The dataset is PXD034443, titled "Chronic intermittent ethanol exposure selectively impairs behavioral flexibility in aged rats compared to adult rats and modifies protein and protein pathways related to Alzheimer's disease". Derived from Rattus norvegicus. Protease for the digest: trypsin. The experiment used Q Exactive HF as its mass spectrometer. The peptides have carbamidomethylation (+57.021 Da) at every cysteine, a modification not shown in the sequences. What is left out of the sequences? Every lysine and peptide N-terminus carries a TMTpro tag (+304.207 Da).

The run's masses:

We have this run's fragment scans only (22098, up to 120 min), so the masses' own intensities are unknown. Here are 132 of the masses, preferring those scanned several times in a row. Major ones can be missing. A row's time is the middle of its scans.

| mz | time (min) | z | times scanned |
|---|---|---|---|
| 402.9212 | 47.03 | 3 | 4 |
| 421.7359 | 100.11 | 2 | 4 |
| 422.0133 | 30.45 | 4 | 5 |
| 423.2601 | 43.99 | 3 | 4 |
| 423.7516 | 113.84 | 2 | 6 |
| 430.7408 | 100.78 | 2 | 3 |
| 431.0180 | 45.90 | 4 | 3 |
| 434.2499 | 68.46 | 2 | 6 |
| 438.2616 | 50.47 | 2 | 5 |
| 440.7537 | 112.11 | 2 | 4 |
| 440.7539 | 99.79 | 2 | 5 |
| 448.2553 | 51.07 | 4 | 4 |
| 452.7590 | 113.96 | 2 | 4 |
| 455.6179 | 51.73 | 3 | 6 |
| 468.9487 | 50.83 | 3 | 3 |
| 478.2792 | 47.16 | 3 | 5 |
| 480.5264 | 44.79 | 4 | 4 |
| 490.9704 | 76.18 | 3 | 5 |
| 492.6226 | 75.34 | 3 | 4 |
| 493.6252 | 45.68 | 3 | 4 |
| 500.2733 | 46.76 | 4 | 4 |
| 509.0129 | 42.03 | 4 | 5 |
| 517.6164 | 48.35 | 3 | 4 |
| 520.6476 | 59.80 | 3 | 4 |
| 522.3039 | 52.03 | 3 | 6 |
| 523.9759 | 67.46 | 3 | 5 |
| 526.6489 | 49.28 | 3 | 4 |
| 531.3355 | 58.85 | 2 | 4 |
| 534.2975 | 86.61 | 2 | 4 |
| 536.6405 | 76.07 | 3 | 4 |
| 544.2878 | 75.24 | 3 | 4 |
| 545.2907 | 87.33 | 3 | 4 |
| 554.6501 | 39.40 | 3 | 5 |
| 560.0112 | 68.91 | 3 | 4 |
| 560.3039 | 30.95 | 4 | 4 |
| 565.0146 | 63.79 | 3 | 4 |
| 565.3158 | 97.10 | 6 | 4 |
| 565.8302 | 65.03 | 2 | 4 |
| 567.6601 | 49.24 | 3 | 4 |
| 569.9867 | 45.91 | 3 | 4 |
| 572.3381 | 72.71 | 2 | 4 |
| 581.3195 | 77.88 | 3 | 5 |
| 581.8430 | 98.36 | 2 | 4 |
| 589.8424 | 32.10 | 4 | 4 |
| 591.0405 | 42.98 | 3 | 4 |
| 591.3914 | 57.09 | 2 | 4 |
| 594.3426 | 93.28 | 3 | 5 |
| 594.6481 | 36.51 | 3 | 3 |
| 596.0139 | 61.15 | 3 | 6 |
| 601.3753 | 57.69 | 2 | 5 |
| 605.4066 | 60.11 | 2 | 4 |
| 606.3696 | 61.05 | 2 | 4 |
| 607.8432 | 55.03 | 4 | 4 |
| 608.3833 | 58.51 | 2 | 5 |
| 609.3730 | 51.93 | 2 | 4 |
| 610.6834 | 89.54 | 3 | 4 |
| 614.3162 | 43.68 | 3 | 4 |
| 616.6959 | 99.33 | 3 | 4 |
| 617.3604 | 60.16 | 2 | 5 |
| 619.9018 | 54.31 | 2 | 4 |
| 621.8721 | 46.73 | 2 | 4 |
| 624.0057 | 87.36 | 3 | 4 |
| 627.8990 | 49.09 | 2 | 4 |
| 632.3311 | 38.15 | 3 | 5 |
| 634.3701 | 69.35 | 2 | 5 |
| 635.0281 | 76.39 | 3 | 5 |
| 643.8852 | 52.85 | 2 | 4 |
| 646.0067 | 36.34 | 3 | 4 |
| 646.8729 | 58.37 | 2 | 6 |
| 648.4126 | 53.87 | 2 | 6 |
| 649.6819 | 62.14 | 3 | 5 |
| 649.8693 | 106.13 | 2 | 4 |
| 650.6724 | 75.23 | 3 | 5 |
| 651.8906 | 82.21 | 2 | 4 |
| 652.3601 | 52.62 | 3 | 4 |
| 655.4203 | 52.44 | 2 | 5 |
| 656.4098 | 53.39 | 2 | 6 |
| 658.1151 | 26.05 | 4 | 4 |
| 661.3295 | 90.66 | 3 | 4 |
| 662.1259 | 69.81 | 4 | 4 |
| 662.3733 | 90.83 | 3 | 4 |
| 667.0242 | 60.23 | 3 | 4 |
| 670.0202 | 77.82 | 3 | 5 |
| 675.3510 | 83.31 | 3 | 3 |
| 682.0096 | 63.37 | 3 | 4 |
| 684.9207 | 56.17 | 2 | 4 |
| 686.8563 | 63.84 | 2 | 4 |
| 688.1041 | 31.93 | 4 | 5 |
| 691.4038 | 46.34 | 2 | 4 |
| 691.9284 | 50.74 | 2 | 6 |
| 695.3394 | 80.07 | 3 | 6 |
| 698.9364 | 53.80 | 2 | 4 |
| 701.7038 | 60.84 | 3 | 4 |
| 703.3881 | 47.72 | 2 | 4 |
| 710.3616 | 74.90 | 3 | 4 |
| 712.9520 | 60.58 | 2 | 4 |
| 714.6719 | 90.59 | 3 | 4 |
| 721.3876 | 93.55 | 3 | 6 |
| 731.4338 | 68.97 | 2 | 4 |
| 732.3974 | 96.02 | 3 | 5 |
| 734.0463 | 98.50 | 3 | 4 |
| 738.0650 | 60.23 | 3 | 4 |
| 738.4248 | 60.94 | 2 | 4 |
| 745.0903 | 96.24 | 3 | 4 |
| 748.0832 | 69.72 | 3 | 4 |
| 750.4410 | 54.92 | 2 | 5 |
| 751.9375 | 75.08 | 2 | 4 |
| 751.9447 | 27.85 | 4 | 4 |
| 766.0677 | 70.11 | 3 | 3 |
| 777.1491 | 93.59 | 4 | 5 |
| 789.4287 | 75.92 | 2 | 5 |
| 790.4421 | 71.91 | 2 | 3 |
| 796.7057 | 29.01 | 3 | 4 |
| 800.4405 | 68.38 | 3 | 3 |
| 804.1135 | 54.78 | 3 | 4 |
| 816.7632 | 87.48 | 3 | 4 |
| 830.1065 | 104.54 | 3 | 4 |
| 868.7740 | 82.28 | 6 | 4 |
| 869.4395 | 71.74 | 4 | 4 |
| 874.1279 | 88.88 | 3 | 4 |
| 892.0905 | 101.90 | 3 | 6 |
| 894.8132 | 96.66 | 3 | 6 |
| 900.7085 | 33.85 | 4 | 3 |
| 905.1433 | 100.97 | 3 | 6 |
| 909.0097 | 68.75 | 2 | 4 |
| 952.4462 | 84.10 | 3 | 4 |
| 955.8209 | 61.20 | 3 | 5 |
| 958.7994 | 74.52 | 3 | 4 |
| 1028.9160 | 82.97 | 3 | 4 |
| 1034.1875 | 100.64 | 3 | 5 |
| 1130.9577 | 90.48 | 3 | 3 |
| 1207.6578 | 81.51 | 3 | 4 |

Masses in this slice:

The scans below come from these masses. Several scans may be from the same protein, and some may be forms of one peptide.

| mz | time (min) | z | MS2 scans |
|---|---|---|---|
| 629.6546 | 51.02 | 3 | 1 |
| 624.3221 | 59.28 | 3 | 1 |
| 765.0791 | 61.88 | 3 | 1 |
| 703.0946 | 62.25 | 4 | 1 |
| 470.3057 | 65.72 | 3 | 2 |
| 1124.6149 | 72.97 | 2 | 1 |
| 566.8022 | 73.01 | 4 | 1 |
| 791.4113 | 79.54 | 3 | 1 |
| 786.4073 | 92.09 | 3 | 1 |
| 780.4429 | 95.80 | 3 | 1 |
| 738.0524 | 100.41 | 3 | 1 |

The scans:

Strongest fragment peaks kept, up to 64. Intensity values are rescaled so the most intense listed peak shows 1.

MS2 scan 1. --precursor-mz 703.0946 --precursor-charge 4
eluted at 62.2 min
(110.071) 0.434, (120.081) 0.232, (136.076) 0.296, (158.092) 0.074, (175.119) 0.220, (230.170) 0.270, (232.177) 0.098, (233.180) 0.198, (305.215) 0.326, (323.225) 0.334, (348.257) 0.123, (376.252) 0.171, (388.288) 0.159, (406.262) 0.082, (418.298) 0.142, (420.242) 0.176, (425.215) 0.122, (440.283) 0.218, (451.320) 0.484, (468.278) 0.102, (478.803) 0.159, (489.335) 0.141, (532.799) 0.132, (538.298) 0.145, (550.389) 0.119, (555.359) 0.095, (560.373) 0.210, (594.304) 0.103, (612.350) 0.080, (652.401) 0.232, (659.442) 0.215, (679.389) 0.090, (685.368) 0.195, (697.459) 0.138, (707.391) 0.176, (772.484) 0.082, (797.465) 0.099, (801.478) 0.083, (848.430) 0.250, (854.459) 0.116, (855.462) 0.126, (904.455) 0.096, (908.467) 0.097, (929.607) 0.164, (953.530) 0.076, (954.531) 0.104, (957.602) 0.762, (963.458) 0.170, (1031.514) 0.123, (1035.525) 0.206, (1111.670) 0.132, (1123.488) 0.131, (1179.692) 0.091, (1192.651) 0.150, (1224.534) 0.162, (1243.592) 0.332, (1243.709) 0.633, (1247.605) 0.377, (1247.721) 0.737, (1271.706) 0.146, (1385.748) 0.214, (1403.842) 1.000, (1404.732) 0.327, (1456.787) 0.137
Marked peaks: 175.119 y1+, 425.215 y3+, 538.298 y4+, 685.368 y5+, 848.430 y6+, 963.458 y7+, 1123.488 y8+, 1224.534 y9+, 468.278 b1+, 957.602 b3+, 1111.670 b5+, 1271.706 b6+, 1385.748 b7+, 1456.787 b8+, 158.092 y1-NH3+, 440.283 a1+, 929.607 a3+, 1243.709 a6+, 120.081 immonium F, 136.076 immonium Y, 305.215 tag ion
Interpretation: YGKPGCNAETCDYFLSYR - confident, 99%
Source protein: DOMON domain-containing protein FRRS1L (Frrs1l, D3ZE85)

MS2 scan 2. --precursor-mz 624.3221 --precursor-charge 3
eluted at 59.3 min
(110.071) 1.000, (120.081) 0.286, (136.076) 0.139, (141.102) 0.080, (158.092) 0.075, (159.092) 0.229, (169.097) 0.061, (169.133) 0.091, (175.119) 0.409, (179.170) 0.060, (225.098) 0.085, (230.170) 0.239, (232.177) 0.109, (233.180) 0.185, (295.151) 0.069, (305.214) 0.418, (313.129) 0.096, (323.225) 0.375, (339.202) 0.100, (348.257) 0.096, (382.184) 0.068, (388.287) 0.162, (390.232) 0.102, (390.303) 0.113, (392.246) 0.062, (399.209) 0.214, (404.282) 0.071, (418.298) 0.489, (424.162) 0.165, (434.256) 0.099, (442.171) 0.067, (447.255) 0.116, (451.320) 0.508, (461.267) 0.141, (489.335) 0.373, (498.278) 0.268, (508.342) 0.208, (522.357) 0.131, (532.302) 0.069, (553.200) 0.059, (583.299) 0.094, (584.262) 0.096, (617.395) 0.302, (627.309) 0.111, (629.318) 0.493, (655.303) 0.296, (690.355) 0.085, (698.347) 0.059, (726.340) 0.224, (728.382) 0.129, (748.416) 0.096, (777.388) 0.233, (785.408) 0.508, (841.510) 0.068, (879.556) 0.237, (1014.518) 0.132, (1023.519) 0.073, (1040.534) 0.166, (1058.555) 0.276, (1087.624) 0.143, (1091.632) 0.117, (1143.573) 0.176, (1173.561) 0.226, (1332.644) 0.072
Marked peaks: 175.119 y1+, 399.209 y3+, 498.278 y4+, 629.318 y5+, 728.382 y6+, 785.408 y7+, 418.298 b1+, 489.335 b2+, 617.395 b3+, 1143.573 b8+, 158.092 y1-NH3+, 295.151 y2-NH3+, 382.184 y3-NH3+, 390.303 a1+, 225.098 SH internal, 110.071 immonium H, 159.092 immonium W, 305.214 tag ion
Interpretation: LAQEN[-17.0265]GWGVMVSHR - leaning, 70%
Source protein: Gamma-enolase (Eno2, P07323), if the peptide is right

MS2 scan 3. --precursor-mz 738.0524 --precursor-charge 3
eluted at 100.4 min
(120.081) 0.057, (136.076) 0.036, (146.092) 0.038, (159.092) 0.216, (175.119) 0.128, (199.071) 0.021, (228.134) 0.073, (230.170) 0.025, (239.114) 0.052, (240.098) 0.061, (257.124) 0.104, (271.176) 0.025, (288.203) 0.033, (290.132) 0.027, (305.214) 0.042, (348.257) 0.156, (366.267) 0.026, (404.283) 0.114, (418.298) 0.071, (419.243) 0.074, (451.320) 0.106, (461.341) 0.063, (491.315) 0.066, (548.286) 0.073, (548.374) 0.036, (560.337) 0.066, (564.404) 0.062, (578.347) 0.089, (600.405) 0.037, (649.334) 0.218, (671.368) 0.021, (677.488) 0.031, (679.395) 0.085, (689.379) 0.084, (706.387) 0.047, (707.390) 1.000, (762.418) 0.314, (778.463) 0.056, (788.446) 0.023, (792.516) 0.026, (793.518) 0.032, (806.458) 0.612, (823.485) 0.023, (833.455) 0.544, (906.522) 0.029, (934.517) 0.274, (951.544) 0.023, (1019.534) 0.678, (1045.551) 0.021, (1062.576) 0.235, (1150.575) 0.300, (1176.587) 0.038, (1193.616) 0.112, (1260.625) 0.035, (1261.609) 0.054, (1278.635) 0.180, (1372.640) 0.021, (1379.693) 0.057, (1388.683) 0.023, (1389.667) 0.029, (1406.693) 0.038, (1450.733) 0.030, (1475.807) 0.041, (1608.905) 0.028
Marked peaks: 175.119 y1+, 288.203 y2+, 419.243 y3+, 548.286 y4+, 649.334 y5+, 762.418 y6+, 833.455 y7+, 1019.534 y8+, 1150.575 y9+, 1278.635 y10+, 1406.693 y11+, 404.283 b1+, 491.315 b2+, 578.347 b3+, 707.390 b4+, 806.458 b5+, 934.517 b6+, 1062.576 b7+, 1193.616 b8+, 1379.693 b9+, 1450.733 b10+, 271.176 y2-NH3+, 1260.625 y10-H2O+, 1261.609 y10-NH3+, 1388.683 y11-H2O+, 1389.667 y11-NH3+, 560.337 b3-H2O+, 689.379 b4-H2O+, 788.446 b5-H2O+, 1045.551 b7-NH3+, 1176.587 b8-NH3+, 679.395 a4+, 778.463 a5+, 906.522 a6+, 228.134 VQ internal, 257.124 QQ internal, 159.092 immonium W, 305.214 tag ion
Interpretation: VSSEVQQMWALTEMIR - confident, 99%
Source protein: Nicolin 1, tubulin polyglutamylase complex subunit (Nicn1, A0A0G2JW73)

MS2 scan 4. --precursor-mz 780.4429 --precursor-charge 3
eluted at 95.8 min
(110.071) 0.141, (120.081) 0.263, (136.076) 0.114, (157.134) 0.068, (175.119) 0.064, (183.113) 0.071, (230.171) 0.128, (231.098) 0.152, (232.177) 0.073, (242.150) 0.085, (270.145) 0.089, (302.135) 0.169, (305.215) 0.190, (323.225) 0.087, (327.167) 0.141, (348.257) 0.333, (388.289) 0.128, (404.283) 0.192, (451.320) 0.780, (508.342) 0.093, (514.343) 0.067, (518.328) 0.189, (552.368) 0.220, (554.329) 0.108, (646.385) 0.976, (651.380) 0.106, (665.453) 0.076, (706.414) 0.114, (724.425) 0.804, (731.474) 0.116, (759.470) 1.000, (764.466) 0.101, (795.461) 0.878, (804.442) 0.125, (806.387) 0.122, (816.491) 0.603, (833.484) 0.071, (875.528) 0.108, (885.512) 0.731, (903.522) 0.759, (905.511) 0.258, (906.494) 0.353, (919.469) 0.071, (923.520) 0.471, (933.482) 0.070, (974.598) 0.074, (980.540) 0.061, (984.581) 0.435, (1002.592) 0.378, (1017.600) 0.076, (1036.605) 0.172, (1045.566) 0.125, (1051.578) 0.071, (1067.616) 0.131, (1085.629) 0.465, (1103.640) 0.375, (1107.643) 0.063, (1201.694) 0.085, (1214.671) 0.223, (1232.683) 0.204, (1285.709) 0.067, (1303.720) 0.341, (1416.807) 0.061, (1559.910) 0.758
Marked peaks: 1107.643 y7+, 554.329 y7++, 404.283 b1+, 518.328 b2+, 646.385 b3+, 759.470 b4+, 816.491 b5+, 903.522 b6+, 1002.592 b7+, 1103.640 b8+, 1232.683 b9+, 1303.720 b10+, 1416.807 b11+, 885.512 b6-H2O+, 984.581 b7-H2O+, 1085.629 b8-H2O+, 1214.671 b9-H2O+, 1285.709 b10-H2O+, 731.474 a4+, 875.528 a6+, 974.598 a7+, 231.098 TE internal, 242.150 QI internal, 302.135 TEA internal, 305.215 tag ion
Interpretation: VNQIGSVTEAIQACKL - confident, 99%
Source protein: Gamma-enolase (Eno2, P07323)

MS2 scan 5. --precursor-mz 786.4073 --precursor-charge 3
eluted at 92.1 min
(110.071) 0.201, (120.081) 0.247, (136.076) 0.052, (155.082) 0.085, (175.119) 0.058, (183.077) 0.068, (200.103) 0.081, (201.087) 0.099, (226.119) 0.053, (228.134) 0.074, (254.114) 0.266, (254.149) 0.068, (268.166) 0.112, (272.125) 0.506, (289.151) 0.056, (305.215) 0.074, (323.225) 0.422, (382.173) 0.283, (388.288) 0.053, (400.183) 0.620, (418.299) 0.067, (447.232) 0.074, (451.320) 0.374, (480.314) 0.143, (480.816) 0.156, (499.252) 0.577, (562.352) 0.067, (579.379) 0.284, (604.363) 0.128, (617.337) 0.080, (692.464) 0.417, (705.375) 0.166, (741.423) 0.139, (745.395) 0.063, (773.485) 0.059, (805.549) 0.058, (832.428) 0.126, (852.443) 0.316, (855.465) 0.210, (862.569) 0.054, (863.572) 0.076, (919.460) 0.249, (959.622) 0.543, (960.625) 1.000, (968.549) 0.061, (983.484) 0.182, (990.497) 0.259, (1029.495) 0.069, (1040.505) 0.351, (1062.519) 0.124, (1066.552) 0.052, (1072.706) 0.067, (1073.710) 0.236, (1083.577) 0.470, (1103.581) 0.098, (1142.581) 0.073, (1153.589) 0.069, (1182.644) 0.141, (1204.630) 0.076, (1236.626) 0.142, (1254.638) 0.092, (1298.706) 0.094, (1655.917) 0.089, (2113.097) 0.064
Marked peaks: 175.119 y1+, 447.232 y4+, 617.337 y6+, 745.395 y7+, 832.428 y8+, 919.460 y9+, 990.497 y10+, 1103.581 y11+, 1204.630 y12+, 418.299 b1+, 705.375 b4+, 852.443 b5+, 983.484 b6+, 1040.505 b7+, 1153.589 b8+, 1254.638 b9+, 1236.626 b9-H2O+, 562.352 a3+, 120.081 immonium F, 305.215 tag ion
Interpretation: LGN[+0.9840]DFMGLTLASSQAVSNAR - fairly confident, 95%
Source protein: Glyoxalase domain-containing protein 4 (Glod4, Q5I0D1)

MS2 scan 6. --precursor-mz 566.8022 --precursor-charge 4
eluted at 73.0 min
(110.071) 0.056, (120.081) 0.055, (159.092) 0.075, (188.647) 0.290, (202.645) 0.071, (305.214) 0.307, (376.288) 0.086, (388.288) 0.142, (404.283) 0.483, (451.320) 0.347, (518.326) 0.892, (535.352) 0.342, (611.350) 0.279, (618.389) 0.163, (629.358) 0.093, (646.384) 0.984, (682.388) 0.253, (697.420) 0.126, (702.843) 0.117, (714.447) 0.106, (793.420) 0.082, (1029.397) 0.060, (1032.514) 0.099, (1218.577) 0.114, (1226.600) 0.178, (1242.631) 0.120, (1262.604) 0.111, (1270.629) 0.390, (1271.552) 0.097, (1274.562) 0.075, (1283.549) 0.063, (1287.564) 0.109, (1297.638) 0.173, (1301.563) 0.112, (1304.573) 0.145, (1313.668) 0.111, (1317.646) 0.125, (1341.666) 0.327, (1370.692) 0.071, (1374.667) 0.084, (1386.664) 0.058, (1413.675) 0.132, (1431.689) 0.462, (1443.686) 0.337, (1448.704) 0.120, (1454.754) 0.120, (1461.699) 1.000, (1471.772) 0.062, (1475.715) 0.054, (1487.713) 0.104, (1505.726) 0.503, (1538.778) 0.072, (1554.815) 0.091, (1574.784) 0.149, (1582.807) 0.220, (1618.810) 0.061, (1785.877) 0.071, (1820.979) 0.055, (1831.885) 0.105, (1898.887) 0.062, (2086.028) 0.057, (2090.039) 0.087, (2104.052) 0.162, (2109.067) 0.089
Relative to scan 4, this peptide measures about 75.13 Da lighter. Shared peaks include that scan's b1+, b2+ and b3+. Moved by the same mass: that scan's b11+ to 1341.666 (b10+ here).
Marked peaks: 451.320 y1+, 611.350 y2+, 682.388 y3+, 1262.604 y8+, 1448.704 y10+, 1505.726 y11+, 1618.810 y12+, 404.283 b1+, 518.326 b2+, 646.384 b3+, 1270.629 b9+, 1341.666 b10+, 1454.754 b11+, 1582.807 b12+, 793.420 y4-NH3+, 1431.689 y10-NH3+, 1487.713 y11-H2O+, 629.358 b3-NH3+, 376.288 a1+, 618.389 a3+, 1242.631 a9+, 1313.668 a10+, 1554.815 a12+, 305.214 tag ion
Interpretation: VNQIGSVTEAIQACK, carrying a calcium ion in place of two protons (+37.947 Da) at an undetermined site - fairly confident, 90%
Source protein: Gamma-enolase (Eno2, P07323)

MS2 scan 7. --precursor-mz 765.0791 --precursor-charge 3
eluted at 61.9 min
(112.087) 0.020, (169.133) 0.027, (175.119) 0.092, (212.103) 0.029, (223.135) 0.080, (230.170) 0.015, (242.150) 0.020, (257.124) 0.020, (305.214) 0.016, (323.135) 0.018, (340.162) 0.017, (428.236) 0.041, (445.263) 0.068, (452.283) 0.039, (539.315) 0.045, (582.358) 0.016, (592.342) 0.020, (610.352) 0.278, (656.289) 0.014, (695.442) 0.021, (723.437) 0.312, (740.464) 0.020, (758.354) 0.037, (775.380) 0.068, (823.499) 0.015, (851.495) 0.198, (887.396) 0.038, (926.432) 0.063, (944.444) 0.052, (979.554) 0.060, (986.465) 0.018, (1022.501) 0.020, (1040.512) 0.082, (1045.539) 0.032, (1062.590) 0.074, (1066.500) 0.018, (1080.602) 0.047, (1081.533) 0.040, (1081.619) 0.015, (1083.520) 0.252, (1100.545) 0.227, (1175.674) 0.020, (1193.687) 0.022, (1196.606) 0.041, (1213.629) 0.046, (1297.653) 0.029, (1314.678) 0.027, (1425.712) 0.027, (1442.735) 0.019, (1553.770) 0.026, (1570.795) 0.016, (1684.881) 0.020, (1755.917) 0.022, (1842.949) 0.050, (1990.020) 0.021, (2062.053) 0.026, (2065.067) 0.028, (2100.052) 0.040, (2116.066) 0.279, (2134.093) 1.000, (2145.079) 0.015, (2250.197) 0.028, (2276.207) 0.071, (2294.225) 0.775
Marked peaks: 175.119 y1+, 445.263 y3+, 223.135 y3++, 775.380 y6+, 1100.545 y9+, 1213.629 y10+, 1314.678 y11+, 1442.735 y12+, 1570.795 y13+, 452.283 b1+, 539.315 b2+, 610.352 b3+, 723.437 b4+, 851.495 b5+, 979.554 b6+, 1080.602 b7+, 1193.687 b8+, 428.236 y3-NH3+, 758.354 y6-NH3+, 887.396 y7-NH3+, 986.465 y8-NH3+, 1083.520 y9-NH3+, 1196.606 y10-NH3+, 1297.653 y11-NH3+, 1425.712 y12-NH3+, 1553.770 y13-NH3+, 592.342 b3-H2O+, 1062.590 b7-H2O+, 1175.674 b8-H2O+, 582.358 a3+, 695.442 a4+, 823.499 a5+, 242.150 LQ internal, 257.124 QQ internal, 656.289 PVENTD internal, 112.087 immonium R-NH3, 305.214 tag ion
Interpretation: FSALQQTLPVENTDNRR - confident, 99%
Source protein: Eukaryotic translation initiation factor 4 gamma 1 (Eif4g1, D3ZU13)

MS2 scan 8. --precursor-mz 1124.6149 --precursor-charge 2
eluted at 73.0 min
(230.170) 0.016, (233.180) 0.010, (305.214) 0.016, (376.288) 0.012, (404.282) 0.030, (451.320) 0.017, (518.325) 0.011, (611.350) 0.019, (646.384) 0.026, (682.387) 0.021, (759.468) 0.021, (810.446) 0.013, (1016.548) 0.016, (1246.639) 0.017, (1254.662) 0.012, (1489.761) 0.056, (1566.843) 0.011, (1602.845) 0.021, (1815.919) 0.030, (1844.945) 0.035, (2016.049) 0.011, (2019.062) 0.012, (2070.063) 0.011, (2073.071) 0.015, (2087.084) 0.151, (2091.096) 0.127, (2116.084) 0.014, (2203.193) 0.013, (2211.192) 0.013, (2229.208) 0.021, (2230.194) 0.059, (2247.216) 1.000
Against scan 6, this peptide measures about 15.96 Da lighter. The peaks in common include that scan's b1+, b2+, b3+, y1+, y2+ and y3+. Moved by the same mass: that scan's b9+ to 1254.662, b12+ to 1566.843, y8+ to 1246.639, y11+ to 1489.761, y12+ to 1602.845.
Marked peaks: 451.320 y1+, 611.350 y2+, 682.387 y3+, 810.446 y4+, 1246.639 y8+, 1489.761 y11+, 1602.845 y12+, 1844.945 y14+, 404.282 b1+, 518.325 b2+, 646.384 b3+, 759.468 b4+, 1254.662 b9+, 1566.843 b12+, 376.288 a1+, 305.214 tag ion
Interpretation: VNQIGSVTEAIQACK + a sodium ion in place of a proton (+21.982 Da) (site open) - fairly confident, 90%
Source protein: Gamma-enolase (Eno2, P07323)

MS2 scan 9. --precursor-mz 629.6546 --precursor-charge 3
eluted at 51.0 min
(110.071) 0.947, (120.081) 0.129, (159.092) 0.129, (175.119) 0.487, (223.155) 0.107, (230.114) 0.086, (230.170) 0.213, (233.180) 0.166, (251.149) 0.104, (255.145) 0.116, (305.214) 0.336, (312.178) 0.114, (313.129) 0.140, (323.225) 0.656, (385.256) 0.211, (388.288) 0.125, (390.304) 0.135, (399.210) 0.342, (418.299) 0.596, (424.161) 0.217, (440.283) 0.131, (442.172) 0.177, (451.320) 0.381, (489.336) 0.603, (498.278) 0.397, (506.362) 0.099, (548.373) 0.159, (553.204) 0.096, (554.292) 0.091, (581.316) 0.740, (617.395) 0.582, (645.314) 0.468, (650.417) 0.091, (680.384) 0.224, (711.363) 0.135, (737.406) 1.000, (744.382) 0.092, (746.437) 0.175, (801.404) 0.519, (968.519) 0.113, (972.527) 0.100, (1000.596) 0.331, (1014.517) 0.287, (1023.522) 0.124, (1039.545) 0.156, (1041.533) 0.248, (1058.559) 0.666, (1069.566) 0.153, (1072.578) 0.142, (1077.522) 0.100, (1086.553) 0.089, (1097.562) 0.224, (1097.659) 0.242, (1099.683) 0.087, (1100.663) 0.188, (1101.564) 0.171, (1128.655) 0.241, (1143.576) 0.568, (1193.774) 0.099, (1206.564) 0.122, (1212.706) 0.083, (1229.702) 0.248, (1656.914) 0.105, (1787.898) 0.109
Marked peaks: 175.119 y1+, 312.178 y2+, 399.210 y3+, 498.278 y4+, 645.314 y5+, 744.382 y6+, 801.404 y7+, 418.299 b1+, 489.336 b2+, 617.395 b3+, 746.437 b4+, 1086.553 b7+, 1143.576 b8+, 581.316 y5-CH4SO+, 680.384 y6-CH4SO+, 737.406 y7-CH4SO+, 1077.522 y10-CH4SO+, 1206.564 y11-CH4SO+, 390.304 a1+, 1058.559 a7+, 110.071 immonium H, 159.092 immonium W, 305.214 tag ion
Interpretation: LAQEN[-17.0265]GWGVM[+15.9949]VSHR - leaning, 70%
Source protein: Gamma-enolase (Eno2, P07323), if the peptide is right

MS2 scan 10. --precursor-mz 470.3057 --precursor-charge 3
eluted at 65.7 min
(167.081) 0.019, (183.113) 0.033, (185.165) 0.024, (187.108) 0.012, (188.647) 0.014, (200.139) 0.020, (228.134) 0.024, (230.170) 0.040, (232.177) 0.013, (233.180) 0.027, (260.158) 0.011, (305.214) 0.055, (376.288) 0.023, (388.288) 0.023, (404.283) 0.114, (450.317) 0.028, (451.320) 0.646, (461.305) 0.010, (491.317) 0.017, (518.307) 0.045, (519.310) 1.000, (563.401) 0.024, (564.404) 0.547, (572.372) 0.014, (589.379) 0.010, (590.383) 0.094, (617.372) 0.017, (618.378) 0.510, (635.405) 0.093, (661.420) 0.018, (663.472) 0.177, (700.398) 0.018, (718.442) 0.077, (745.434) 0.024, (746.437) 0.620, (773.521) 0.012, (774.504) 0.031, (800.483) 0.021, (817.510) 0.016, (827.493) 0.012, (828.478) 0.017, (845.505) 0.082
Marked peaks: 451.320 y1+, 564.404 y2+, 663.472 y3+, 404.283 b1+, 519.310 b2+, 618.378 b3+, 746.437 b4+, 845.505 b5+, 773.521 y4-H2O+, 774.504 y4-NH3+, 827.493 b5-H2O+, 828.478 b5-NH3+, 376.288 a1+, 491.317 a2+, 590.383 a3+, 718.442 a4+, 817.510 a5+, 200.139 VQ-CO internal, 228.134 VQ internal, 305.214 tag ion
Interpretation: VDVQVLK - confident, 99%
Source protein: Eukaryotic translation initiation factor 4 gamma 1 (Eif4g1, D3ZU13)

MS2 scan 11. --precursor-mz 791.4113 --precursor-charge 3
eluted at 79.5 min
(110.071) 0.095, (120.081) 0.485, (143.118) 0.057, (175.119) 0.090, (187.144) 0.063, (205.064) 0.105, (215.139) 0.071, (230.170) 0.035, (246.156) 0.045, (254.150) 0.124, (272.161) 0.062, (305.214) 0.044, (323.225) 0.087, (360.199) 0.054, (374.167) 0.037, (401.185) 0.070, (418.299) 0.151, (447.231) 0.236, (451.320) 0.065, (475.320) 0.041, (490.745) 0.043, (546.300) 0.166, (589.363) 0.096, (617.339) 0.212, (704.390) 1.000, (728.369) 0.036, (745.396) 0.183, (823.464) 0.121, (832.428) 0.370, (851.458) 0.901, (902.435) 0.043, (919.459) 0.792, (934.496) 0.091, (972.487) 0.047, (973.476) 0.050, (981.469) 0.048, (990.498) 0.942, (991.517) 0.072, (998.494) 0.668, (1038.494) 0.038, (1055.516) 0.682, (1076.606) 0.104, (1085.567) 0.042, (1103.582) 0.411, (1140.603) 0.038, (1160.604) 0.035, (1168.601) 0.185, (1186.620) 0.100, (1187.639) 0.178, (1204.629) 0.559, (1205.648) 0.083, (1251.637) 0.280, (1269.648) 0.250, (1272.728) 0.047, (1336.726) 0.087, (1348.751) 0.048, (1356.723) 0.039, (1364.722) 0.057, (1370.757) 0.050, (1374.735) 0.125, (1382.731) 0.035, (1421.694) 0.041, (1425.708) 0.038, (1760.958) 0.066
Relative to scan 5, the neutral mass is about 15.01 Da heavier. Recurring here: that scan's y4+, y6+, y7+, y8+, y9+, y10+, y11+ and y12+. Moved by the same mass: scan 5's b6+ to 998.494, b7+ to 1055.516, b8+ to 1168.601, b9+ to 1269.648.
Marked peaks: 175.119 y1+, 246.156 y2+, 360.199 y3+, 447.231 y4+, 546.300 y5+, 617.339 y6+, 745.396 y7+, 832.428 y8+, 919.459 y9+, 990.498 y10+, 1103.582 y11+, 1204.629 y12+, 1374.735 y14+, 418.299 b1+, 475.320 b2+, 589.363 b3+, 704.390 b4+, 851.458 b5+, 998.494 b6+, 1055.516 b7+, 1168.601 b8+, 1269.648 b9+, 1382.731 b10+, 728.369 y7-NH3+, 902.435 y9-NH3+, 972.487 y10-H2O+, 973.476 y10-NH3+, 1085.567 y11-H2O+, 1186.620 y12-H2O+, 1356.723 y14-H2O+, 934.496 b6-CH4SO+, 981.469 b6-NH3+, 991.517 b7-CH4SO+, 1038.494 b7-NH3+, 1205.648 b9-CH4SO+, 1251.637 b9-H2O+, 1364.722 b10-H2O+, 823.464 a5+, 1140.603 a8+, 187.144 LT-CO internal, 205.064 M[+15.9949]G internal, 215.139 LT internal, 254.150 GLT-H2O internal, 272.161 GLT internal, 374.167 ASSQ internal, 120.081 immonium F, 305.214 tag ion
Interpretation: LGNDFM[+15.9949]GLTLASSQAVSNAR - confident, 99%
Source protein: Glyoxalase domain-containing protein 4 (Glod4, Q5I0D1)

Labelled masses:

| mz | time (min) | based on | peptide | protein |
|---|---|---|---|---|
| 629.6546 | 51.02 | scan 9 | LAQEN[-17.0265]GWGVM[+15.9949]VSHR (uncertain) | Eno2, if the peptide is right |
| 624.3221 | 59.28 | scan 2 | LAQEN[-17.0265]GWGVMVSHR (uncertain) | Eno2, if the peptide is right |
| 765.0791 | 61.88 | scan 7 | FSALQQTLPVENTDNRR | Eif4g1 |
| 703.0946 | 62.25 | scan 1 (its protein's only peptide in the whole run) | YGKPGCNAETCDYFLSYR | Frrs1l (rests on one peptide) |
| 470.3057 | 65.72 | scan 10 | VDVQVLK | Eif4g1 |
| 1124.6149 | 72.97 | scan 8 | VNQIGSVTEAIQACK, carrying a sodium ion in place of a proton (+21.982 Da) at an undetermined site | Eno2 |
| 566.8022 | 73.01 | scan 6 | VNQIGSVTEAIQACK and a calcium ion in place of two protons (+37.947 Da), position not fixed by the fragments | Eno2 |
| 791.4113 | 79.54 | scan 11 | LGNDFM[+15.9949]GLTLASSQAVSNAR | Glod4 |
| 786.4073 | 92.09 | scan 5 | LGN[+0.9840]DFMGLTLASSQAVSNAR | Glod4 |
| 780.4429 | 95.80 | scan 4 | VNQIGSVTEAIQACKL | Eno2 |
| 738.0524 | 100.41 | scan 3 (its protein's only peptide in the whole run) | VSSEVQQMWALTEMIR | Nicn1 (rests on one peptide) |

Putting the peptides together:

- Scans 4, 6 and 8: 2 peptides of Gamma-enolase (Eno2, P07323). These scans cover residues 344-359 of its 434 residues. Scans 2 and 9 may belong here too.
- Scans 7 and 10: 2 peptides of Eukaryotic translation initiation factor 4 gamma 1 (Eif4g1, D3ZU13). These scans cover residues 1124-1140 and 1498-1504 of its 1599 residues.